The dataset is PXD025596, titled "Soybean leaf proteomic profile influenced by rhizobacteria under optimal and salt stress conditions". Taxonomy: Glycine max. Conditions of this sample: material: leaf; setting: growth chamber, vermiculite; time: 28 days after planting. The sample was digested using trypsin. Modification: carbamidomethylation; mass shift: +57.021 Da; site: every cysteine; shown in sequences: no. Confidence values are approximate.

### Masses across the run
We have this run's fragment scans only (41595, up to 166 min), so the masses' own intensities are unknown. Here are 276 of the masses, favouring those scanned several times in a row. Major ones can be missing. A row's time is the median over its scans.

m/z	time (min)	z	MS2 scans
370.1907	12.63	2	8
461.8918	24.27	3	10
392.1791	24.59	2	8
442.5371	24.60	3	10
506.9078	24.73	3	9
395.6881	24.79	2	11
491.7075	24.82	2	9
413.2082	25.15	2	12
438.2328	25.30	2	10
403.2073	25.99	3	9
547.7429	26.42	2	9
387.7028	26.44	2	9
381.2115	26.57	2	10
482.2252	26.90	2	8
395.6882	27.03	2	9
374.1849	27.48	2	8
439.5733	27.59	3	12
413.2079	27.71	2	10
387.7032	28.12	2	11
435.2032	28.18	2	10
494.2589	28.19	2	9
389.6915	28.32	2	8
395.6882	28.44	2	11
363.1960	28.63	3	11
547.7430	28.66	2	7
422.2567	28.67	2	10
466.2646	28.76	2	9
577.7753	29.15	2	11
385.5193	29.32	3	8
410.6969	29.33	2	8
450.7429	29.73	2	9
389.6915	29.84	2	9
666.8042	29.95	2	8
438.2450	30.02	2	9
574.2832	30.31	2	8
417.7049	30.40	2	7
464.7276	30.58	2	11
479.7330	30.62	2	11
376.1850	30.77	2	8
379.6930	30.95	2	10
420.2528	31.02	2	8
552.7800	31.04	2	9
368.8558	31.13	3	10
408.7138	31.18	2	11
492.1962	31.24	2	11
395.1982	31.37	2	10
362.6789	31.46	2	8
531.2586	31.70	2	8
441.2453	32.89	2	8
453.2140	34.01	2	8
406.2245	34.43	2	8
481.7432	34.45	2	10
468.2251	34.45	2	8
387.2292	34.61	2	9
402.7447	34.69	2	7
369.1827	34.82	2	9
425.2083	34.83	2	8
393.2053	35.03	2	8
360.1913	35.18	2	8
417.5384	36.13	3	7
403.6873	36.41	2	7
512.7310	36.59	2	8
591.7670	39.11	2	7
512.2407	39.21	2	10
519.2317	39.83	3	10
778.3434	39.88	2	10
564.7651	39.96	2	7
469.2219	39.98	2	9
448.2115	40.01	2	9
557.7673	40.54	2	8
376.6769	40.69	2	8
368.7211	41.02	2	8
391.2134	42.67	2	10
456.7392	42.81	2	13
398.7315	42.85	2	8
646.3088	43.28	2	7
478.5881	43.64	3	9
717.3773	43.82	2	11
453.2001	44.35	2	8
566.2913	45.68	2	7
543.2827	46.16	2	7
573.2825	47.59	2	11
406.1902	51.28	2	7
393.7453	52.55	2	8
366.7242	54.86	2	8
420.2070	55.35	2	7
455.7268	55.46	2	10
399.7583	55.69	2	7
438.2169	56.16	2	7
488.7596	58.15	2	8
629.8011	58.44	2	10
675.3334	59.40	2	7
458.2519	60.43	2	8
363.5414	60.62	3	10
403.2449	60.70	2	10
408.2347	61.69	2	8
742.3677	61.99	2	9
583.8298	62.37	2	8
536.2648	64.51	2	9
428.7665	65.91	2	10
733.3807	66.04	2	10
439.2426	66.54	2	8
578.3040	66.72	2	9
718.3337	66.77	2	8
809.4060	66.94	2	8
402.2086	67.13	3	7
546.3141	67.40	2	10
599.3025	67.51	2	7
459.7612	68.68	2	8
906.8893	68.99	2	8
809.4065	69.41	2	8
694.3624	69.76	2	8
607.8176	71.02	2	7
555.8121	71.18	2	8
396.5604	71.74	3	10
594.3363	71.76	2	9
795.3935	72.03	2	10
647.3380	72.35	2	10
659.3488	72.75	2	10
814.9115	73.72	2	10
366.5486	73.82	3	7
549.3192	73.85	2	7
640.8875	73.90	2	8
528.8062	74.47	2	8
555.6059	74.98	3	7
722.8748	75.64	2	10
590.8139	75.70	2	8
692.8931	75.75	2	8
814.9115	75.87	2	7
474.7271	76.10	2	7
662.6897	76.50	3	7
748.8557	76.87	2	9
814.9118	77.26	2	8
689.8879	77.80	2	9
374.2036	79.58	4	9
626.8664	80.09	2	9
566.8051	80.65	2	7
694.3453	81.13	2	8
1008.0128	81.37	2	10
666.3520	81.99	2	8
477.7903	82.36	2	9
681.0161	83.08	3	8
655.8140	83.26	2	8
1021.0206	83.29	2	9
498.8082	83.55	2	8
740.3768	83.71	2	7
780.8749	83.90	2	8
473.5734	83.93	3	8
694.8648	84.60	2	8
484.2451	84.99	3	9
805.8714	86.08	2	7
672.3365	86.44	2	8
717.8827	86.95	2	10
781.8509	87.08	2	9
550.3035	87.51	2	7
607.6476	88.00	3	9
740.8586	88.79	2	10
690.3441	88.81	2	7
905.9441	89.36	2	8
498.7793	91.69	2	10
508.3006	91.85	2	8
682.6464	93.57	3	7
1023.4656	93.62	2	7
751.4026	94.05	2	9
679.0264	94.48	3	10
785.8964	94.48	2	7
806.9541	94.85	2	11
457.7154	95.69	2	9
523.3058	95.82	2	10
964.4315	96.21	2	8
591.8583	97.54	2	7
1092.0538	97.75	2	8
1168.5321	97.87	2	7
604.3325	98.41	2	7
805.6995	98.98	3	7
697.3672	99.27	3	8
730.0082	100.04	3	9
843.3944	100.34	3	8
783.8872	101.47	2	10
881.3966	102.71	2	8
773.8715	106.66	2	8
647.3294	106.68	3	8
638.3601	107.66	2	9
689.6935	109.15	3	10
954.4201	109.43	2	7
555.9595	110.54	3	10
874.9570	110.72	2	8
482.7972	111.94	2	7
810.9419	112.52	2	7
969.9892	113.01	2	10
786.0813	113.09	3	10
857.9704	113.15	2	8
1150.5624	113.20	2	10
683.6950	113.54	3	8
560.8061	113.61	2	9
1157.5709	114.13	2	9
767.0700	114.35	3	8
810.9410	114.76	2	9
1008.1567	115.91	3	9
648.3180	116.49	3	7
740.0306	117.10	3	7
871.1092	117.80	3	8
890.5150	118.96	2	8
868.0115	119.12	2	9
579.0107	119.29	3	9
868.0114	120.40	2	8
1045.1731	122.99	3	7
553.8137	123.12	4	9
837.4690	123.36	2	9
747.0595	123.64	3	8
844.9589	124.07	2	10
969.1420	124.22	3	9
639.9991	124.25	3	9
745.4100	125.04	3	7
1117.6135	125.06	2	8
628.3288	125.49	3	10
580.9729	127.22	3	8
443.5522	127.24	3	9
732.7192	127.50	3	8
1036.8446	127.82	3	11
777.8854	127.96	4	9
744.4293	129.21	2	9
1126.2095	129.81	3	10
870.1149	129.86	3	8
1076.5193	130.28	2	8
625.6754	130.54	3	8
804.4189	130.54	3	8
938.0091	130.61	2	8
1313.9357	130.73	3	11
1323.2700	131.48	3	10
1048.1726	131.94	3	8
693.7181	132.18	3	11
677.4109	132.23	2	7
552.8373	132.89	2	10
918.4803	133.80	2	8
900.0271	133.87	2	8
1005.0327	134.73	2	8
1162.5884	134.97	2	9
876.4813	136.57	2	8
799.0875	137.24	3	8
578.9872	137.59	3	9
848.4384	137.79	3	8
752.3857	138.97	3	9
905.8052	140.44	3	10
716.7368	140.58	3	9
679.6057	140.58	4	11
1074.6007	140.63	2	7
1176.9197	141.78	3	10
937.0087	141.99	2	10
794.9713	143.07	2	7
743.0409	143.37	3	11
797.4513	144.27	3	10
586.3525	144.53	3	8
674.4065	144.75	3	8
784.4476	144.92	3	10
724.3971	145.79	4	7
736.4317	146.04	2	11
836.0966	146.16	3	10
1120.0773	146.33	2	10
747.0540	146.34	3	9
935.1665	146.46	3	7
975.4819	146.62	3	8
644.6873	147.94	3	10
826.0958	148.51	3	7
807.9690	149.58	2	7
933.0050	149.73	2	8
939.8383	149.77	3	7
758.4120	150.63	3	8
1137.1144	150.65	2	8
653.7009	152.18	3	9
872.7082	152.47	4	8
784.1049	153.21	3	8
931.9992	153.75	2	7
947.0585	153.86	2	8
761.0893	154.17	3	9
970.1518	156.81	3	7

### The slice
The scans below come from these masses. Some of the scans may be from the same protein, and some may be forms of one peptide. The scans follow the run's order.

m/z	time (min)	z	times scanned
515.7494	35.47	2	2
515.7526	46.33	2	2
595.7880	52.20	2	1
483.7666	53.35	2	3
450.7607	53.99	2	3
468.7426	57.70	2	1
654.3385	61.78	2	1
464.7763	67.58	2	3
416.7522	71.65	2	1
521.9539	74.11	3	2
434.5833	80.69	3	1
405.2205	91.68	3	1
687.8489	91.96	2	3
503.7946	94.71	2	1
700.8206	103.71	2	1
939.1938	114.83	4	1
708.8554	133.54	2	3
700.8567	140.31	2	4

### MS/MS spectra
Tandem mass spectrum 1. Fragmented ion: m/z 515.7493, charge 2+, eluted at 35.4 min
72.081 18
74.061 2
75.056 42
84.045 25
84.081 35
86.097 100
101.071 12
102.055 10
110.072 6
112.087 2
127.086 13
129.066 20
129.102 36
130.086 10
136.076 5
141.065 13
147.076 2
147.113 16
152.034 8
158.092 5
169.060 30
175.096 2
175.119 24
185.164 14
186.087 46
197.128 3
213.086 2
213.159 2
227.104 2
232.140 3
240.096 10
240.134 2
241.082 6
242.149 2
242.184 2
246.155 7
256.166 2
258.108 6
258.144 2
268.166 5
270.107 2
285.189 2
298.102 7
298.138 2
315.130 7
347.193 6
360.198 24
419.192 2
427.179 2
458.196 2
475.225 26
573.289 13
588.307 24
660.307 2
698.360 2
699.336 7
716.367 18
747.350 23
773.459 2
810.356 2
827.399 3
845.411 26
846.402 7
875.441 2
Match: GQEQLDNAR (secure)
Fragment ions:
- 86.097: immonium L/I
- 186.087: b2
- 169.060: b2-NH3
- 845.411: y7
- 475.225: y4
- 84.045: immonium E-H2O
- 175.119: y1
- 360.198: y3
- 588.307: y5
- 716.367: y6
- 101.071: immonium Q
- 240.096: int. QE-H2O
- 102.055: immonium E
- 246.155: y2
- 315.130: b3
- 699.336: y6-NH3
- 298.102: b3-NH3
- 258.108: int. QE
- 158.092: a2
- 827.399: y7-H2O
- 698.360: y6-H2O
- 112.087: immonium R-NH3
- 242.149: int. QL
- 458.196: y4-NH3

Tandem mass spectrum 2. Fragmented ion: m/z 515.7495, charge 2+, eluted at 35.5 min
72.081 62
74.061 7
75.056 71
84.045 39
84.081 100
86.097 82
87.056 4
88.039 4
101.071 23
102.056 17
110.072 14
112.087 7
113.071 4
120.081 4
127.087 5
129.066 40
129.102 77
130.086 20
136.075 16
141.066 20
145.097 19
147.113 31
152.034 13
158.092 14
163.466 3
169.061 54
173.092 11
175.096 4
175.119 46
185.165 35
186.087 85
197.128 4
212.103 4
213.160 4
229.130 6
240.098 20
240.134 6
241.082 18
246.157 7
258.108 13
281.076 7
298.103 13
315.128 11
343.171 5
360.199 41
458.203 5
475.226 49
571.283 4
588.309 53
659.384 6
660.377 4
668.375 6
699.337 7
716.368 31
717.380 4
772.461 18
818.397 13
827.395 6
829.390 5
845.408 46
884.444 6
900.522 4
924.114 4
The same precursor as scan 1 and at about the same time. Recurring here: that scan's b3, y1, y2, y3, y4, y5, y6 and y7.
Match: GQEQLDNAR (secure)
Fragment ions:
- 186.087: b2
- 86.097: immonium L/I
- 169.061: b2-NH3
- 588.309: y5
- 475.226: y4
- 845.408: y7
- 175.119: y1
- 360.199: y3
- 84.045: immonium E-H2O
- 716.368: y6
- 101.071: immonium Q
- 240.098: int. QE-H2O
- 102.056: immonium E
- 158.092: a2
- 258.108: int. QE
- 298.103: b3-NH3
- 315.128: b3
- 699.337: y6-NH3
- 112.087: immonium R-NH3
- 246.157: y2
- 827.395: y7-H2O
- 229.130: y2-NH3
- 458.203: y4-NH3
- 343.171: y3-NH3
- 571.283: y5-NH3
- 87.056: immonium N
- 88.039: immonium D

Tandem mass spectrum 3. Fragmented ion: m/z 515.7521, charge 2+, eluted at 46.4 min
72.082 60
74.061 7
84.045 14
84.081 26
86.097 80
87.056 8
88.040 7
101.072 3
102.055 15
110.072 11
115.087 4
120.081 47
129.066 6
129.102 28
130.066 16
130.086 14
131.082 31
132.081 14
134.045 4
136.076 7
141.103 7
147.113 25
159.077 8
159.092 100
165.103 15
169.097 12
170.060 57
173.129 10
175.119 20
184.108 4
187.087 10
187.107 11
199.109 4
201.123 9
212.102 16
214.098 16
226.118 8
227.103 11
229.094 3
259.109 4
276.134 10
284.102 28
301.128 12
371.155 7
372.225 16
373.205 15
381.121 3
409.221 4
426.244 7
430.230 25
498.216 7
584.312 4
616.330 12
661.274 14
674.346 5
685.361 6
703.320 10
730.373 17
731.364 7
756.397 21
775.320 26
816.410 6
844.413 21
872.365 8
Match: WNNVSGPEK (secure)
Fragment ions:
- 159.092: immonium W
- 72.082: immonium V
- 284.102: b2-NH3
- 129.102: y1-H2O
- 84.081: immonium K-NH3
- 147.113: y1
- 430.230: y4
- 844.413: y8
- 730.373: y7
- 373.205: y3
- 102.055: immonium E
- 130.086: y1-NH3
- 84.045: immonium E-H2O
- 301.128: b2
- 616.330: y6
- 87.056: immonium N
- 371.155: int. SGPE
Probably co-isolated: FQATSAPGPR [z=2] - y1 175.119, b2 276.134, y4 426.244, y6 584.312, y7 685.361, y8 756.397

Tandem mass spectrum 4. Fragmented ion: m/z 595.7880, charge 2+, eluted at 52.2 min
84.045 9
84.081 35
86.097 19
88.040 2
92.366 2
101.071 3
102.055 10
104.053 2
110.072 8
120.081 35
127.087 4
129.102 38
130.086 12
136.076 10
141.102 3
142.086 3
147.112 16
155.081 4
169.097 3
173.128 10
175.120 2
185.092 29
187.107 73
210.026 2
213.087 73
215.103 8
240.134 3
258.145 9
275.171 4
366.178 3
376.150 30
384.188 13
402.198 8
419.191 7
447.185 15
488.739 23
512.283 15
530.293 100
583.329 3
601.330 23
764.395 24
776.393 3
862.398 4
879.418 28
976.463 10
Match: DVPDYAPGTQK (secure)
Fragment ions:
- 530.293: y5
- 187.107: a2
- 213.087: int. PD
- 129.102: y1-H2O
- 84.081: immonium K-NH3
- 376.150: int. PDY
- 185.092: int. PD-CO
- 879.418: y8
- 764.395: y7
- 488.739: y9^2
- 601.330: y6
- 147.112: y1
- 447.185: int. PDYA
- 512.283: y5-H2O
- 384.188: int. PGTQ
- 130.086: y1-NH3
- 136.076: immonium Y
- 976.463: y9
- 84.045: immonium Q-NH3
- 258.145: y2-NH3
- 215.103: b2
- 155.081: int. PG
- 275.171: y2
- 862.398: y8-NH3
- 127.087: int. PG-CO
- 169.097: int. AP
- 141.102: int. AP-CO
- 101.071: immonium Q
- 88.040: a1

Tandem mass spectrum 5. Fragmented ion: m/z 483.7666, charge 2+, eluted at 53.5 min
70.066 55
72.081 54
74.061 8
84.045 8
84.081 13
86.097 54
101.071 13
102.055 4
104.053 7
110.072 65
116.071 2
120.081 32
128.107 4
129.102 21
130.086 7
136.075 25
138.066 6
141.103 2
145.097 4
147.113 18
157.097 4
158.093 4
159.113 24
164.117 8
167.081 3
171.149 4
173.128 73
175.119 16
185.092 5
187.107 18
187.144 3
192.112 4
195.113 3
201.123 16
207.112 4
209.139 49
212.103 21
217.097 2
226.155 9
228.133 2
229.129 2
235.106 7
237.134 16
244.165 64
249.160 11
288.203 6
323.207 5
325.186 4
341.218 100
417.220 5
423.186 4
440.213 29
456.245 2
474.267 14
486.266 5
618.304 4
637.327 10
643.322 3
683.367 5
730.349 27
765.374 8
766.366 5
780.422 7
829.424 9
Match: VSPNIDPPK (secure)
Fragment ions:
- 341.218: y3
- 244.165: y2
- 70.066: immonium P
- 86.097: immonium L/I
- 72.081: immonium V
- 440.213: int. PNID
- 159.113: a2
- 129.102: y1-H2O
- 147.113: y1
- 187.107: b2
- 84.081: immonium K-NH3
- 226.155: y2-H2O
- 780.422: y7
- 130.086: y1-NH3
- 683.367: y6
- 323.207: y3-H2O
- 325.186: int. PNI
- 456.245: y4

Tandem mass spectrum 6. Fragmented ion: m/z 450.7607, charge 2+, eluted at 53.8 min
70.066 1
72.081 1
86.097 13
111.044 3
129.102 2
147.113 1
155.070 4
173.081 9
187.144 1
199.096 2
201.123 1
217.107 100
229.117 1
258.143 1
Match: IDANLVQK (probable)
Fragment ions:
- 86.097: immonium L/I
- 129.102: y1-H2O
- 229.117: b2
- 72.081: immonium V
- 258.143: y2-NH3
- 201.123: a2
- 147.113: y1

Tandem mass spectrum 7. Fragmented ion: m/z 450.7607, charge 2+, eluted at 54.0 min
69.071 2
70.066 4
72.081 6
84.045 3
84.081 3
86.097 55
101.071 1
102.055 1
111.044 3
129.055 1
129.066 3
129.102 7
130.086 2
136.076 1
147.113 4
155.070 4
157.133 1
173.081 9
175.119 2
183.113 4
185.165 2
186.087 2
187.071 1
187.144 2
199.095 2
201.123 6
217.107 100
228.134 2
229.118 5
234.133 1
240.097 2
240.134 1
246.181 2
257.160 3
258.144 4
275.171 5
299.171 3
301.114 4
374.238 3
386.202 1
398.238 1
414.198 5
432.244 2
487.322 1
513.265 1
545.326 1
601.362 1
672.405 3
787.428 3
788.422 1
Match: IDANLVQK (secure)
Fragment ions:
- 86.097: immonium L/I
- 129.102: y1-H2O
- 72.081: immonium V
- 201.123: a2
- 414.198: b4
- 229.118: b2
- 275.171: y2
- 258.144: y2-NH3
- 301.114: int. DAN
- 147.113: y1
- 299.171: int. ANL
- 787.428: y7
- 672.405: y6
- 257.160: y2-H2O
- 84.081: immonium K-NH3
- 374.238: y3
- 84.045: immonium Q-NH3
- 130.086: y1-NH3
- 601.362: y5
- 386.202: a4
- 101.071: immonium Q
- 487.322: y4
- 398.238: int. ANLV

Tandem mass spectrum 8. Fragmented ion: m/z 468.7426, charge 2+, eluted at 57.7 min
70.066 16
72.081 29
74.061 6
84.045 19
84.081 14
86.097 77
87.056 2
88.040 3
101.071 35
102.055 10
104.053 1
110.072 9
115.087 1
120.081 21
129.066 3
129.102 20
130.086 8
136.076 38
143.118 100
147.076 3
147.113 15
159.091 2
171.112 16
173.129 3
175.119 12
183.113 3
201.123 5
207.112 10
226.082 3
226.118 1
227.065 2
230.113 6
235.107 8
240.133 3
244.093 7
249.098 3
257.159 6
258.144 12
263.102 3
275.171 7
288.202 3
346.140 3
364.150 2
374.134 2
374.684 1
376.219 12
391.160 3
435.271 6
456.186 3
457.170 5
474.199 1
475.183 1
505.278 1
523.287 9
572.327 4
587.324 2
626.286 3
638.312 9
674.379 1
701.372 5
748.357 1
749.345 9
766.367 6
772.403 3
Match: GLQDFTQK (secure)
Fragment ions:
- 143.118: a2
- 86.097: immonium L/I
- 101.071: immonium Q
- 120.081: immonium F
- 129.102: y1-H2O
- 84.045: immonium Q-NH3
- 171.112: b2
- 147.113: y1
- 84.081: immonium K-NH3
- 258.144: y2-NH3
- 376.219: y3
- 523.287: y4
- 638.312: y5
- 749.345: y6-NH3
- 130.086: y1-NH3
- 235.107: int. DF-CO
- 275.171: y2
- 244.093: int. QD
- 74.061: immonium T
- 257.159: y2-H2O
- 766.367: y6
- 230.113: int. TQ
- 346.140: int. DFT-H2O
- 88.040: immonium D
- 391.160: int. QDF
- 263.102: int. DF
- 364.150: int. DFT
- 748.357: y6-H2O
- 374.684: y6-H2O^2
- 505.278: y4-H2O

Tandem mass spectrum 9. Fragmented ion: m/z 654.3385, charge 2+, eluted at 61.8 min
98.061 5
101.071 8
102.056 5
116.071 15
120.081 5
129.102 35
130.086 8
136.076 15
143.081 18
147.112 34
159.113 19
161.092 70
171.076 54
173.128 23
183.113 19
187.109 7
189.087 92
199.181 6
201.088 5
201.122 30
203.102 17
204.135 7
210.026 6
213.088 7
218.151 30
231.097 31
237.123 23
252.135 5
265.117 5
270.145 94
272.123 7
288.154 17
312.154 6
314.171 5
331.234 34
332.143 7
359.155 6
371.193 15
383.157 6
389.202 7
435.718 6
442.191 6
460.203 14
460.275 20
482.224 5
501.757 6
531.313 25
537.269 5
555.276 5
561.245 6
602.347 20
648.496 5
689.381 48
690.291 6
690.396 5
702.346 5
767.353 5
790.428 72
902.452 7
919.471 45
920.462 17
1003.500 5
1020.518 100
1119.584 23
Match: TSVTETSAAELAK (secure)
Fragment ions:
- 1020.518: y10
- 270.145: b3-H2O
- 189.087: b2
- 790.428: y8
- 161.092: a2
- 171.076: b2-H2O
- 689.381: y7
- 919.471: y9
- 129.102: y1-H2O
- 331.234: y3
- 147.112: y1
- 231.097: int. TE
- 201.122: y2-NH3
- 218.151: y2
- 531.313: y5
- 1119.584: y11
- 460.275: y4
- 602.347: y6
- 159.113: int. SV-CO
- 143.081: int. AA
- 203.102: int. TE-CO
- 288.154: b3
- 371.193: b4-H2O
- 130.086: y1-NH3
- 332.143: int. TET
- 389.202: b4
- 213.088: int. TE-H2O
- 902.452: y9-NH3
- 272.123: int. AAE
- 187.109: int. SV
- 501.757: y10-H2O^2
- 359.155: int. SAAE
- 314.171: int. AEL
- 102.056: immonium E
- 1003.500: y10-NH3
- 201.088: int. AE

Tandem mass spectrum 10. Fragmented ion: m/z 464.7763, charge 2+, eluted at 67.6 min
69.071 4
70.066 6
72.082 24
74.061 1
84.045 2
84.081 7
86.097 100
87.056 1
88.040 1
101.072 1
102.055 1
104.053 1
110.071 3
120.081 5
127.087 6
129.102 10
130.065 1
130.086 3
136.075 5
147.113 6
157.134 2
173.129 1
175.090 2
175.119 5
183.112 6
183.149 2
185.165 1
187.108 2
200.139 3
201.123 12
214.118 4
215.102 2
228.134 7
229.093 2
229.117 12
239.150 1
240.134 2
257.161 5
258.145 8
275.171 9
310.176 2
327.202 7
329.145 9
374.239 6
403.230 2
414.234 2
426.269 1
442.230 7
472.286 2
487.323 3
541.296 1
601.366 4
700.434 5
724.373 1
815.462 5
Match: IDVNLVQK (secure)
Fragment ions:
- 86.097: immonium L/I
- 72.082: immonium V
- 229.117: b2
- 201.123: a2
- 129.102: y1-H2O
- 275.171: y2
- 329.145: int. DVN
- 258.145: y2-NH3
- 327.202: int. VNL
- 442.230: b4
- 228.134: int. NL
- 84.081: immonium K-NH3
- 374.239: y3
- 147.113: y1
- 815.462: y7
- 700.434: y6
- 257.161: y2-H2O
- 214.118: int. VN
- 601.366: y5
- 130.086: y1-NH3
- 200.139: int. NL-CO
- 487.323: y4
- 187.108: int. DV-CO
- 414.234: a4
- 215.102: int. DV
- 310.176: b3-H2O
- 84.045: immonium Q-NH3
- 87.056: immonium N
- 101.072: immonium Q
- 426.269: int. VNLV
- 88.040: immonium D

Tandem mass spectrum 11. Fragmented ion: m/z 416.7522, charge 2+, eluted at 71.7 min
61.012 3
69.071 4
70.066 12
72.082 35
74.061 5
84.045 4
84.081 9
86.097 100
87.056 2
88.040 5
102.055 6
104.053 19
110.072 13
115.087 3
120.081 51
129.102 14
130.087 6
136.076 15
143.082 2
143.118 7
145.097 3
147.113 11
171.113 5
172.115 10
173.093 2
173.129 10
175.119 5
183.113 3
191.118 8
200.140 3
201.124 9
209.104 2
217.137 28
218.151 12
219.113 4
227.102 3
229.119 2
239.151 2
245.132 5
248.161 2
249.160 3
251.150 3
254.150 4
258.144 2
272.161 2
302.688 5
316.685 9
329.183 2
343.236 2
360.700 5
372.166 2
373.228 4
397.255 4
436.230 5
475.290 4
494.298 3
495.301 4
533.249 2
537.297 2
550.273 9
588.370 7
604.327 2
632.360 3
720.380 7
Match: MLLSAVAK (probable)
Fragment ions:
- 86.097: immonium L/I
- 72.082: immonium V
- 217.137: a2
- 104.053: immonium M
- 129.102: y1-H2O
- 218.151: y2
- 147.113: y1
- 84.081: immonium K-NH3
- 201.124: y2-NH3
- 588.370: y6
- 143.118: int. AV-CO
- 130.087: y1-NH3
- 171.113: int. AV
- 245.132: b2
- 254.150: int. LSA-H2O
- 475.290: y5
- 200.140: y2-H2O
- 272.161: int. LSA
- 258.144: int. SAV
- 329.183: int. SAVA

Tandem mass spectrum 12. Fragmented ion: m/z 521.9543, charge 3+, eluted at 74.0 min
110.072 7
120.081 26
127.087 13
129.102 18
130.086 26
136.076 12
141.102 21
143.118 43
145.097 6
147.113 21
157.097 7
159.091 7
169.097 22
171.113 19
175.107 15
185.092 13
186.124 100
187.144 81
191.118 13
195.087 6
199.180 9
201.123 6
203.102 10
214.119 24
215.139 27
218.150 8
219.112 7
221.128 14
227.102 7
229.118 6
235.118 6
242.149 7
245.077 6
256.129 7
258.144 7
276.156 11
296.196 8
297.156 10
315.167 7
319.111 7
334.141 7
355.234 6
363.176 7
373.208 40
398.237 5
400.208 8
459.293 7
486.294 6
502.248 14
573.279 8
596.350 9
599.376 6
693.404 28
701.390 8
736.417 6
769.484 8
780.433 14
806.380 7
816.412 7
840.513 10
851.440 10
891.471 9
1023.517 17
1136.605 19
Match: NVTILDQSPHQLAK (secure)
Fragment ions:
- 186.124: a2
- 693.404: y6
- 130.086: y1-NH3
- 214.119: b2
- 147.113: y1
- 1136.605: y10
- 129.102: y1-H2O
- 1023.517: y9
- 780.433: y7
- 297.156: b3-H2O
- 596.350: y5
- 891.471: y8-NH3
- 218.150: y2
- 110.072: immonium H
- 459.293: y4
- 315.167: b3
- 363.176: int. PHQ
- 201.123: y2-NH3

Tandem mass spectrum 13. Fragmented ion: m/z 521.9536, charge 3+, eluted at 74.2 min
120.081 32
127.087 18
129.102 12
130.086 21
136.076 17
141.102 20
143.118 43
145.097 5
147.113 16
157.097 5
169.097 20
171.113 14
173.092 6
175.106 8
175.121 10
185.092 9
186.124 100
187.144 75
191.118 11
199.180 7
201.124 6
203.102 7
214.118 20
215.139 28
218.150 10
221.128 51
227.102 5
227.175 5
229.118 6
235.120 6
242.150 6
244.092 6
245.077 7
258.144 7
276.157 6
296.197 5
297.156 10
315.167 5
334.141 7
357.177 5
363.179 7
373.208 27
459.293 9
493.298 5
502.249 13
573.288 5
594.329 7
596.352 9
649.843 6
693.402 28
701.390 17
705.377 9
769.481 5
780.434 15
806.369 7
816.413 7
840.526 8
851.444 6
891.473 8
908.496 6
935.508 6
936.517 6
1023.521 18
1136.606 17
The same precursor as scan 12 and at about the same time. Shared peaks include that scan's y1, y2, y4, y5, y6, y7, y9 and y10.
Match: NVTILDQSPHQLAK (secure)
Fragment ions:
- 186.124: a2
- 693.402: y6
- 130.086: y1-NH3
- 214.118: b2
- 1023.521: y9
- 1136.606: y10
- 147.113: y1
- 780.434: y7
- 129.102: y1-H2O
- 218.150: y2
- 297.156: b3-H2O
- 459.293: y4
- 596.352: y5
- 891.473: y8-NH3
- 363.179: int. PHQ
- 908.496: y8
- 201.124: y2-NH3
- 315.167: b3
- 357.177: int. LDQ

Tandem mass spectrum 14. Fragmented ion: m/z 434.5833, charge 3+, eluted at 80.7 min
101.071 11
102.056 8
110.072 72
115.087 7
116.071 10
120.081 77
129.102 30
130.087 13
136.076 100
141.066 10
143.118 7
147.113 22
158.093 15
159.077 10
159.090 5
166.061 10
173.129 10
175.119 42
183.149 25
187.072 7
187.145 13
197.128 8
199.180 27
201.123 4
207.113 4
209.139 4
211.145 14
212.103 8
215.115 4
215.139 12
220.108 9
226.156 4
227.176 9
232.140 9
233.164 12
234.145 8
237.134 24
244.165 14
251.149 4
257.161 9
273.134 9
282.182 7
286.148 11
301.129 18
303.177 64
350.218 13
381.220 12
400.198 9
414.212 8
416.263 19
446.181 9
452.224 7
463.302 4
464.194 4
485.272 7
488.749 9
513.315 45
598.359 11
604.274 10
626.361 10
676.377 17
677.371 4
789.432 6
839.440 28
Match: ILVHYYPIAGR (secure)
Fragment ions:
- 136.076: immonium Y
- 110.072: immonium H
- 303.177: y3
- 513.315: y5
- 175.119: y1
- 839.440: y7
- 199.180: a2
- 183.149: int. PI-CO
- 237.134: int. VH
- 416.263: y4
- 301.129: int. HY
- 676.377: y6
- 158.093: y1-NH3
- 211.145: int. PI
- 350.218: int. LVH
- 286.148: y3-NH3
- 626.361: b5
- 257.161: y5^2
- 400.198: int. VHY
- 488.749: y8^2
- 273.134: int. HY-CO
- 232.140: y2
- 227.176: b2
- 282.182: int. PIA
- 789.432: b6
- 209.139: int. VH-CO
- 463.302: b4
- 464.194: int. HYY
- 215.115: y2-NH3

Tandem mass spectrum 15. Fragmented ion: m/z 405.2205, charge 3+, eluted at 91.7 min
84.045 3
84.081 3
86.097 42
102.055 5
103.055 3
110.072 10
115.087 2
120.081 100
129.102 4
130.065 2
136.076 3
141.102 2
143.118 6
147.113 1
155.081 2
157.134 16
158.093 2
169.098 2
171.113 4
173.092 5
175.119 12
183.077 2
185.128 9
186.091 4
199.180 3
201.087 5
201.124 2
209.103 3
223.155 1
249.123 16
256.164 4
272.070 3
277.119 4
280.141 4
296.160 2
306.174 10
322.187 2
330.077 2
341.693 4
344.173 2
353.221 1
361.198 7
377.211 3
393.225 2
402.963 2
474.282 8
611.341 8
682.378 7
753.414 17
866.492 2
Match: FEAIAAHIWR (secure)
Fragment ions:
- 120.081: immonium F
- 86.097: immonium L/I
- 753.414: y6
- 157.134: int. AI-CO
- 249.123: a2
- 175.119: y1
- 110.072: immonium H
- 306.174: y4^2
- 185.128: int. AI
- 474.282: y3
- 611.341: y4
- 682.378: y5
- 361.198: y2
- 201.087: int. EA
- 102.055: immonium E
- 173.092: int. EA-CO
- 277.119: b2
- 280.141: int. AAH
- 256.164: int. AIA
- 341.693: y5^2
- 209.103: int. AH
- 84.045: immonium E-H2O
- 377.211: y6^2
- 322.187: int. AHI
- 183.077: int. EA-H2O
- 393.225: int. IAAH
- 158.093: y1-NH3
- 344.173: y2-NH3
- 866.492: y7

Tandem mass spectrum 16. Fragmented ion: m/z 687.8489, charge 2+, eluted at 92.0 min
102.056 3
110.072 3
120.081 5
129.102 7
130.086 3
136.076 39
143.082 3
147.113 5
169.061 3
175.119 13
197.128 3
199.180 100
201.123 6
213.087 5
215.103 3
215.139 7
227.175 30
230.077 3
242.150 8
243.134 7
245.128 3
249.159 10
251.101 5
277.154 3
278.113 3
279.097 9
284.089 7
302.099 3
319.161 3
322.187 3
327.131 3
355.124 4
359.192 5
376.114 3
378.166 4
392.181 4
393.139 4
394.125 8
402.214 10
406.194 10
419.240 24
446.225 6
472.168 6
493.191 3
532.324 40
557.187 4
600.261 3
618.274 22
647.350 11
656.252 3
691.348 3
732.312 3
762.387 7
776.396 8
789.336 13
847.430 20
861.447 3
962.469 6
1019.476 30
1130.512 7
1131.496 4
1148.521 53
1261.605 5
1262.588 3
Match: IIEGDAEDLPFR (secure)
Fragment ions:
- 199.180: a2
- 1148.521: y10
- 532.324: y4
- 227.175: b2
- 1019.476: y9
- 419.240: y3
- 847.430: y7
- 175.119: y1
- 647.350: y5
- 402.214: y3-NH3
- 776.396: y6
- 215.139: int. IE-CO
- 1130.512: y10-H2O
- 243.134: int. IE
- 284.089: int. EGD-H2O
- 120.081: immonium F
- 1261.605: y11
- 1131.496: y10-NH3
- 102.056: immonium E
- 302.099: int. EGD
- 245.128: int. PF
- 322.187: y2

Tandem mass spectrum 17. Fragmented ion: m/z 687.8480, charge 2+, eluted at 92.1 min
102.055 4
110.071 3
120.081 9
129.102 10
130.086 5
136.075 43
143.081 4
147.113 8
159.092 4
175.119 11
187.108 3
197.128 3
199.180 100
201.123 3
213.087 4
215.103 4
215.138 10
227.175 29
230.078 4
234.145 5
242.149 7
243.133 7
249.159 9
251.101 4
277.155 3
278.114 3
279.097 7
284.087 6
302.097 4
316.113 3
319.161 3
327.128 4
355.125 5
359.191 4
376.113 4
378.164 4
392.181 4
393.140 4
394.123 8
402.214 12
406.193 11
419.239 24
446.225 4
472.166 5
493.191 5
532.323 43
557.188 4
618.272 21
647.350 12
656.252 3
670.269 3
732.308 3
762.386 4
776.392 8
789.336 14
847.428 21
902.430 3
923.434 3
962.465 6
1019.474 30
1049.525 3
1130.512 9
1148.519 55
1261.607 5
Same precursor as scan 16 and at about the same time. The peaks in common include that scan's y3, y4, y5, y6, y7, y9, y10 and y11.
Match: IIEGDAEDLPFR (secure)
Fragment ions:
- 199.180: a2
- 1148.519: y10
- 532.323: y4
- 1019.474: y9
- 227.175: b2
- 419.239: y3
- 847.428: y7
- 402.214: y3-NH3
- 647.350: y5
- 175.119: y1
- 215.138: int. IE-CO
- 1130.512: y10-H2O
- 120.081: immonium F
- 776.392: y6
- 243.133: int. IE
- 284.087: int. EGD-H2O
- 1261.607: y11
- 302.097: int. EGD
- 102.055: immonium E
- 316.113: int. DAE

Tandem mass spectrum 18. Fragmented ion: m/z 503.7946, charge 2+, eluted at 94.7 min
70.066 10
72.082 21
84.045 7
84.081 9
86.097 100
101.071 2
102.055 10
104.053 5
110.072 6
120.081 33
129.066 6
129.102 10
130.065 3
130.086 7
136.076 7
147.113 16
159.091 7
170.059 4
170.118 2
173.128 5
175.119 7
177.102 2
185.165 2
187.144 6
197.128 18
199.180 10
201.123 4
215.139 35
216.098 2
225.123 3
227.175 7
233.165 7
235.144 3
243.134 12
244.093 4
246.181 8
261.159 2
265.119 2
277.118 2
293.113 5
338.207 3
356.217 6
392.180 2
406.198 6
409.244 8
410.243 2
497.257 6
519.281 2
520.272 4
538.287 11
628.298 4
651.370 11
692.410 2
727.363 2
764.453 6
Match: EILLEYVK (secure)
Fragment ions:
- 86.097: immonium L/I
- 215.139: a2
- 72.082: immonium V
- 147.113: y1
- 243.134: b2
- 651.370: y5
- 538.287: y4
- 129.102: y1-H2O
- 199.180: int. IL-CO
- 102.055: a1
- 84.081: immonium K-NH3
- 246.181: y2
- 409.244: y3
- 130.086: y1-NH3
- 227.175: int. IL
- 136.076: immonium Y
- 84.045: immonium E-H2O
- 764.453: y6
- 406.198: int. LEY
- 356.217: b3
- 293.113: int. EY
- 520.272: y4-H2O
- 225.123: b2-H2O
- 338.207: b3-H2O
- 265.119: int. EY-CO
- 392.180: int. EYV
- 519.281: int. LLEY

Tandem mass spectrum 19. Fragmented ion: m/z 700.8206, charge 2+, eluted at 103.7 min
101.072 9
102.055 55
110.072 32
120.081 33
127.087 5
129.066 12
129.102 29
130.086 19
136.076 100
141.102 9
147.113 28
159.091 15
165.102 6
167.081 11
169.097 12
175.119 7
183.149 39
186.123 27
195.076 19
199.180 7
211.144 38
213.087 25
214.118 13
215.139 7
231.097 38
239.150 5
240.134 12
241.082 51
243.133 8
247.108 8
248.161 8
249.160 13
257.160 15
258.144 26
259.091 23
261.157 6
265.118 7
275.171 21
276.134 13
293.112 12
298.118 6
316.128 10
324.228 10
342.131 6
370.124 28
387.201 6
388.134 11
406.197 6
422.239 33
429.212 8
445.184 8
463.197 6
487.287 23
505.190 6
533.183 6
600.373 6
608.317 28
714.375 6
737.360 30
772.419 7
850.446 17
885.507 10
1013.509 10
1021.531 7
Match: EEEYIEWFQK (secure)
Fragment ions:
- 136.076: immonium Y
- 102.055: a1
- 241.082: b2-H2O
- 231.097: a2
- 120.081: immonium F
- 422.239: y3
- 737.360: y5
- 129.102: y1-H2O
- 147.113: y1
- 608.317: y4
- 370.124: b3-H2O
- 258.144: y2-NH3
- 259.091: b2
- 275.171: y2
- 130.086: y1-NH3
- 850.446: y6
- 257.160: y2-H2O
- 159.091: immonium W
- 276.134: int. FQ
- 293.112: int. EY
- 388.134: b3
- 1013.509: y7
- 316.128: int. EW
- 101.072: immonium Q
- 429.212: int. IEW
- 243.133: int. IE
- 445.184: int. EWF-H2O
- 215.139: int. IE-CO
- 265.118: int. EY-CO
- 406.197: int. EYI
- 298.118: int. EW-H2O
- 463.197: int. EWF
- 533.183: b4-H2O

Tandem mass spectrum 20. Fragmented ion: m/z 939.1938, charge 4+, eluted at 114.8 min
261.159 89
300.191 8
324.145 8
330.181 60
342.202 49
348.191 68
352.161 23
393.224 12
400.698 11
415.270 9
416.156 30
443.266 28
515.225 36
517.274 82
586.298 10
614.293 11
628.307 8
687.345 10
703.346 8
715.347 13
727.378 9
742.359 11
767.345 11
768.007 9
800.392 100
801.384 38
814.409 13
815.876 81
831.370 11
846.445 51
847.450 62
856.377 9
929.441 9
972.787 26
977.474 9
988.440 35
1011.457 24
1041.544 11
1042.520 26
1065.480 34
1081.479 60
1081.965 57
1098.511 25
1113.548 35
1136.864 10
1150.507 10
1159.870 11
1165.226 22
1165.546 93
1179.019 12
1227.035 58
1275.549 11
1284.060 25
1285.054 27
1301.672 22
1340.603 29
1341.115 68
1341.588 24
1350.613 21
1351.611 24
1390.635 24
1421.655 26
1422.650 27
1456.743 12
Match: FLSIVYDHVINPGHWTEDMRDDALEPADLNDR (secure)
Fragment ions:
- 800.392: y7
- 261.159: b2
- 517.274: y4
- 815.876: y14^2
- 1341.115: y23^2 iso1
- 348.191: b3
- 1081.479: y18^2
- 330.181: b3-H2O
- 1227.035: y21^2
- 515.225: int. VYDH
- 1113.548: y10
- 988.440: y17^2
- 1065.480: y27^3
- 416.156: int. YDH
- 1340.603: y23^2
- 443.266: b4-H2O
- 972.787: y25^3
- 1042.520: y9
- 1098.511: y28^3
- 1284.060: y22^2
- 352.161: int. DHV
- 1301.672: b11
- 1165.226: y30^3
- 614.293: y5-H2O
- 1275.549: y22-NH3^2
- 400.698: y7^2
- 856.377: y22^3
- 929.441: y8
- 300.191: int. SIV
- 324.145: int. HW
- 703.346: y6

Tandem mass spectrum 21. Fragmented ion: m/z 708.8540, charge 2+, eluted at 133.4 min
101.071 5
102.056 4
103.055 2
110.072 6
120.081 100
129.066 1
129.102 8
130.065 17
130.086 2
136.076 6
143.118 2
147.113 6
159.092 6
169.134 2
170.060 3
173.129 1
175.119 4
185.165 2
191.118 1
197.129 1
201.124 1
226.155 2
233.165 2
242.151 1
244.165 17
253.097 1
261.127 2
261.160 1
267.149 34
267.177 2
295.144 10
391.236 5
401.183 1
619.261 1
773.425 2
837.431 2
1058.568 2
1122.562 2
Match: FFADVWM(+15.99)LFPK (secure)
Fragment ions:
- 120.081: immonium F
- 267.149: a2
- 244.165: y2
- 295.144: b2
- 129.102: y1-H2O
- 147.113: y1
- 159.092: immonium W
- 391.236: y3
- 233.165: int. LF-CO
- 1122.562: y9
- 1058.568: y9-CH4SO
- 130.086: y1-NH3
- 837.431: y6
- 226.155: y2-H2O
- 261.127: int. M(+15.99)L
- 401.183: int. DVW
- 261.160: int. LF

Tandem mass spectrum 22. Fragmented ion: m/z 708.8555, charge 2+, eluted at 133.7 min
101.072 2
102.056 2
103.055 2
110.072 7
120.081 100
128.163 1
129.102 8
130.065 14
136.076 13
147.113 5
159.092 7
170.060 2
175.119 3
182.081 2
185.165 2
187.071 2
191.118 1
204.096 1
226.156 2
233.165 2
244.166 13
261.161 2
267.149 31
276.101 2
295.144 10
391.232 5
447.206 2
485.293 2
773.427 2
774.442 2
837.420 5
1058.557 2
The same precursor as scan 21 and at about the same time. The peaks in common include scan 21's b2, y1, y2, y3 and y6.
Match: FFADVWM(+15.99)LFPK (secure)
Fragment ions:
- 120.081: immonium F
- 267.149: a2
- 244.166: y2
- 295.144: b2
- 129.102: y1-H2O
- 159.092: immonium W
- 391.232: y3
- 147.113: y1
- 837.420: y6
- 447.206: int. WM(+15.99)L
- 226.156: y2-H2O
- 187.071: int. AD
- 233.165: int. LF-CO
- 261.161: int. LF

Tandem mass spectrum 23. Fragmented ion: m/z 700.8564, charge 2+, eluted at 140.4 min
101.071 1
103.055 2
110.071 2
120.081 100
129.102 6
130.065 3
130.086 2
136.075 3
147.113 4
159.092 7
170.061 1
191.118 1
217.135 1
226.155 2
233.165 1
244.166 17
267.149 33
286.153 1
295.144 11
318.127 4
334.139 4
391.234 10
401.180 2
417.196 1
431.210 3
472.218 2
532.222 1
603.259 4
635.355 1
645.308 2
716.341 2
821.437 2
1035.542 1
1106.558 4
Against scan 21, this peptide measures about 16.00 Da lighter. Recurring here: scan 21's b2, y1, y2 and y3. Shifted by that mass: scan 21's y6 to 821.437.
Match: FFADVWMLFPK (secure)
Fragment ions:
- 120.081: immonium F
- 267.149: a2
- 244.166: y2
- 295.144: b2
- 391.234: y3
- 159.092: immonium W
- 129.102: y1-H2O
- 147.113: y1
- 318.127: int. WM
- 334.139: int. FAD
- 431.210: int. WML
- 821.437: y6
- 472.218: int. ADVW
- 130.086: y1-NH3
- 226.155: y2-H2O
- 401.180: int. DVW
- 635.355: y5
- 286.153: int. VW
- 417.196: int. VWM
- 532.222: int. DVWM
- 1035.542: y8

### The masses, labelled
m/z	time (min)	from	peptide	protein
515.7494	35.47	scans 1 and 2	GQEQLDNAR	Uncharacterized protein (A0A0R0F8K4)
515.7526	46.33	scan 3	WNNVSGPEK	DUF760 domain-containing protein (C6TGY6)
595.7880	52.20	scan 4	DVPDYAPGTQK	DUF760 domain-containing protein (C6TGY6)
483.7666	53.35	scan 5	VSPNIDPPK	ATP synthase subunit delta', mitochondrial (I1JML1)
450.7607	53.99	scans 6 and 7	IDANLVQK	ATP synthase subunit delta', mitochondrial (I1JML1)
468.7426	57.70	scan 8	GLQDFTQK	ATP synthase subunit delta', mitochondrial (I1JML1)
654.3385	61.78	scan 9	TSVTETSAAELAK	DUF760 domain-containing protein (C6TGY6)
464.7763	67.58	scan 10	IDVNLVQK	a variant or close relative of ATP synthase subunit delta', mitochondrial (I1JML1)
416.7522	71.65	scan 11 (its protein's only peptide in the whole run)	MLLSAVAK	N-acetyltransferase domain-containing protein (I1LA26) (rests on one peptide)
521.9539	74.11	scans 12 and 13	NVTILDQSPHQLAK	MPBQ/MBSQ family SAM-binding methyltransferase profile domain-containing protein (C6TGX5)
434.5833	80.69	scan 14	ILVHYYPIAGR	Uncharacterized protein (A0A0R0F8K4)
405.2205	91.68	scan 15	FEAIAAHIWR	Uncharacterized protein (A0A0R0F8K4)
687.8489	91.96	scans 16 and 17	IIEGDAEDLPFR	MPBQ/MBSQ family SAM-binding methyltransferase profile domain-containing protein (C6TGX5)
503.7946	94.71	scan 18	EILLEYVK	DUF760 domain-containing protein (C6TGY6)
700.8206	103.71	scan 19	EEEYIEWFQK	MPBQ/MBSQ family SAM-binding methyltransferase profile domain-containing protein (C6TGX5)
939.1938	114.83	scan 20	FLSIVYDHVINPGHWTEDMRDDALEPADLNDR	MPBQ/MBSQ family SAM-binding methyltransferase profile domain-containing protein (C6TGX5)
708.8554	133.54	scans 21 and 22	FFADVWM(+15.99)LFPK	MPBQ/MBSQ family SAM-binding methyltransferase profile domain-containing protein (C6TGX5)
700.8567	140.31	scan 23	FFADVWMLFPK	MPBQ/MBSQ family SAM-binding methyltransferase profile domain-containing protein (C6TGX5)

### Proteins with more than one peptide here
- Scans 1, 2, 14 and 15: 3 peptides of Uncharacterized protein (LOC100778626, A0A0R0F8K4). These scans cover residues 93-103, 291-300 and 384-392 of its 480 residues.
- Scans 3, 4, 9 and 18: 4 peptides of DUF760 domain-containing protein (LOC100815202, C6TGY6). These scans cover residues 92-99, 189-199, 208-216 and 293-305 of its 345 residues.
- Scans 5, 6, 7, 8 and 10: 4 peptides of ATP synthase subunit delta', mitochondrial (LOC100780778, I1JML1) or of its close relatives.
- Scans 12, 13, 16, 17, 19, 20, 21, 22 and 23: 5 peptides of MPBQ/MBSQ family SAM-binding methyltransferase profile domain-containing protein (LOC100783986, C6TGX5). These scans cover residues 84-115, 141-154, 166-177 and 228-248 of its 342 residues.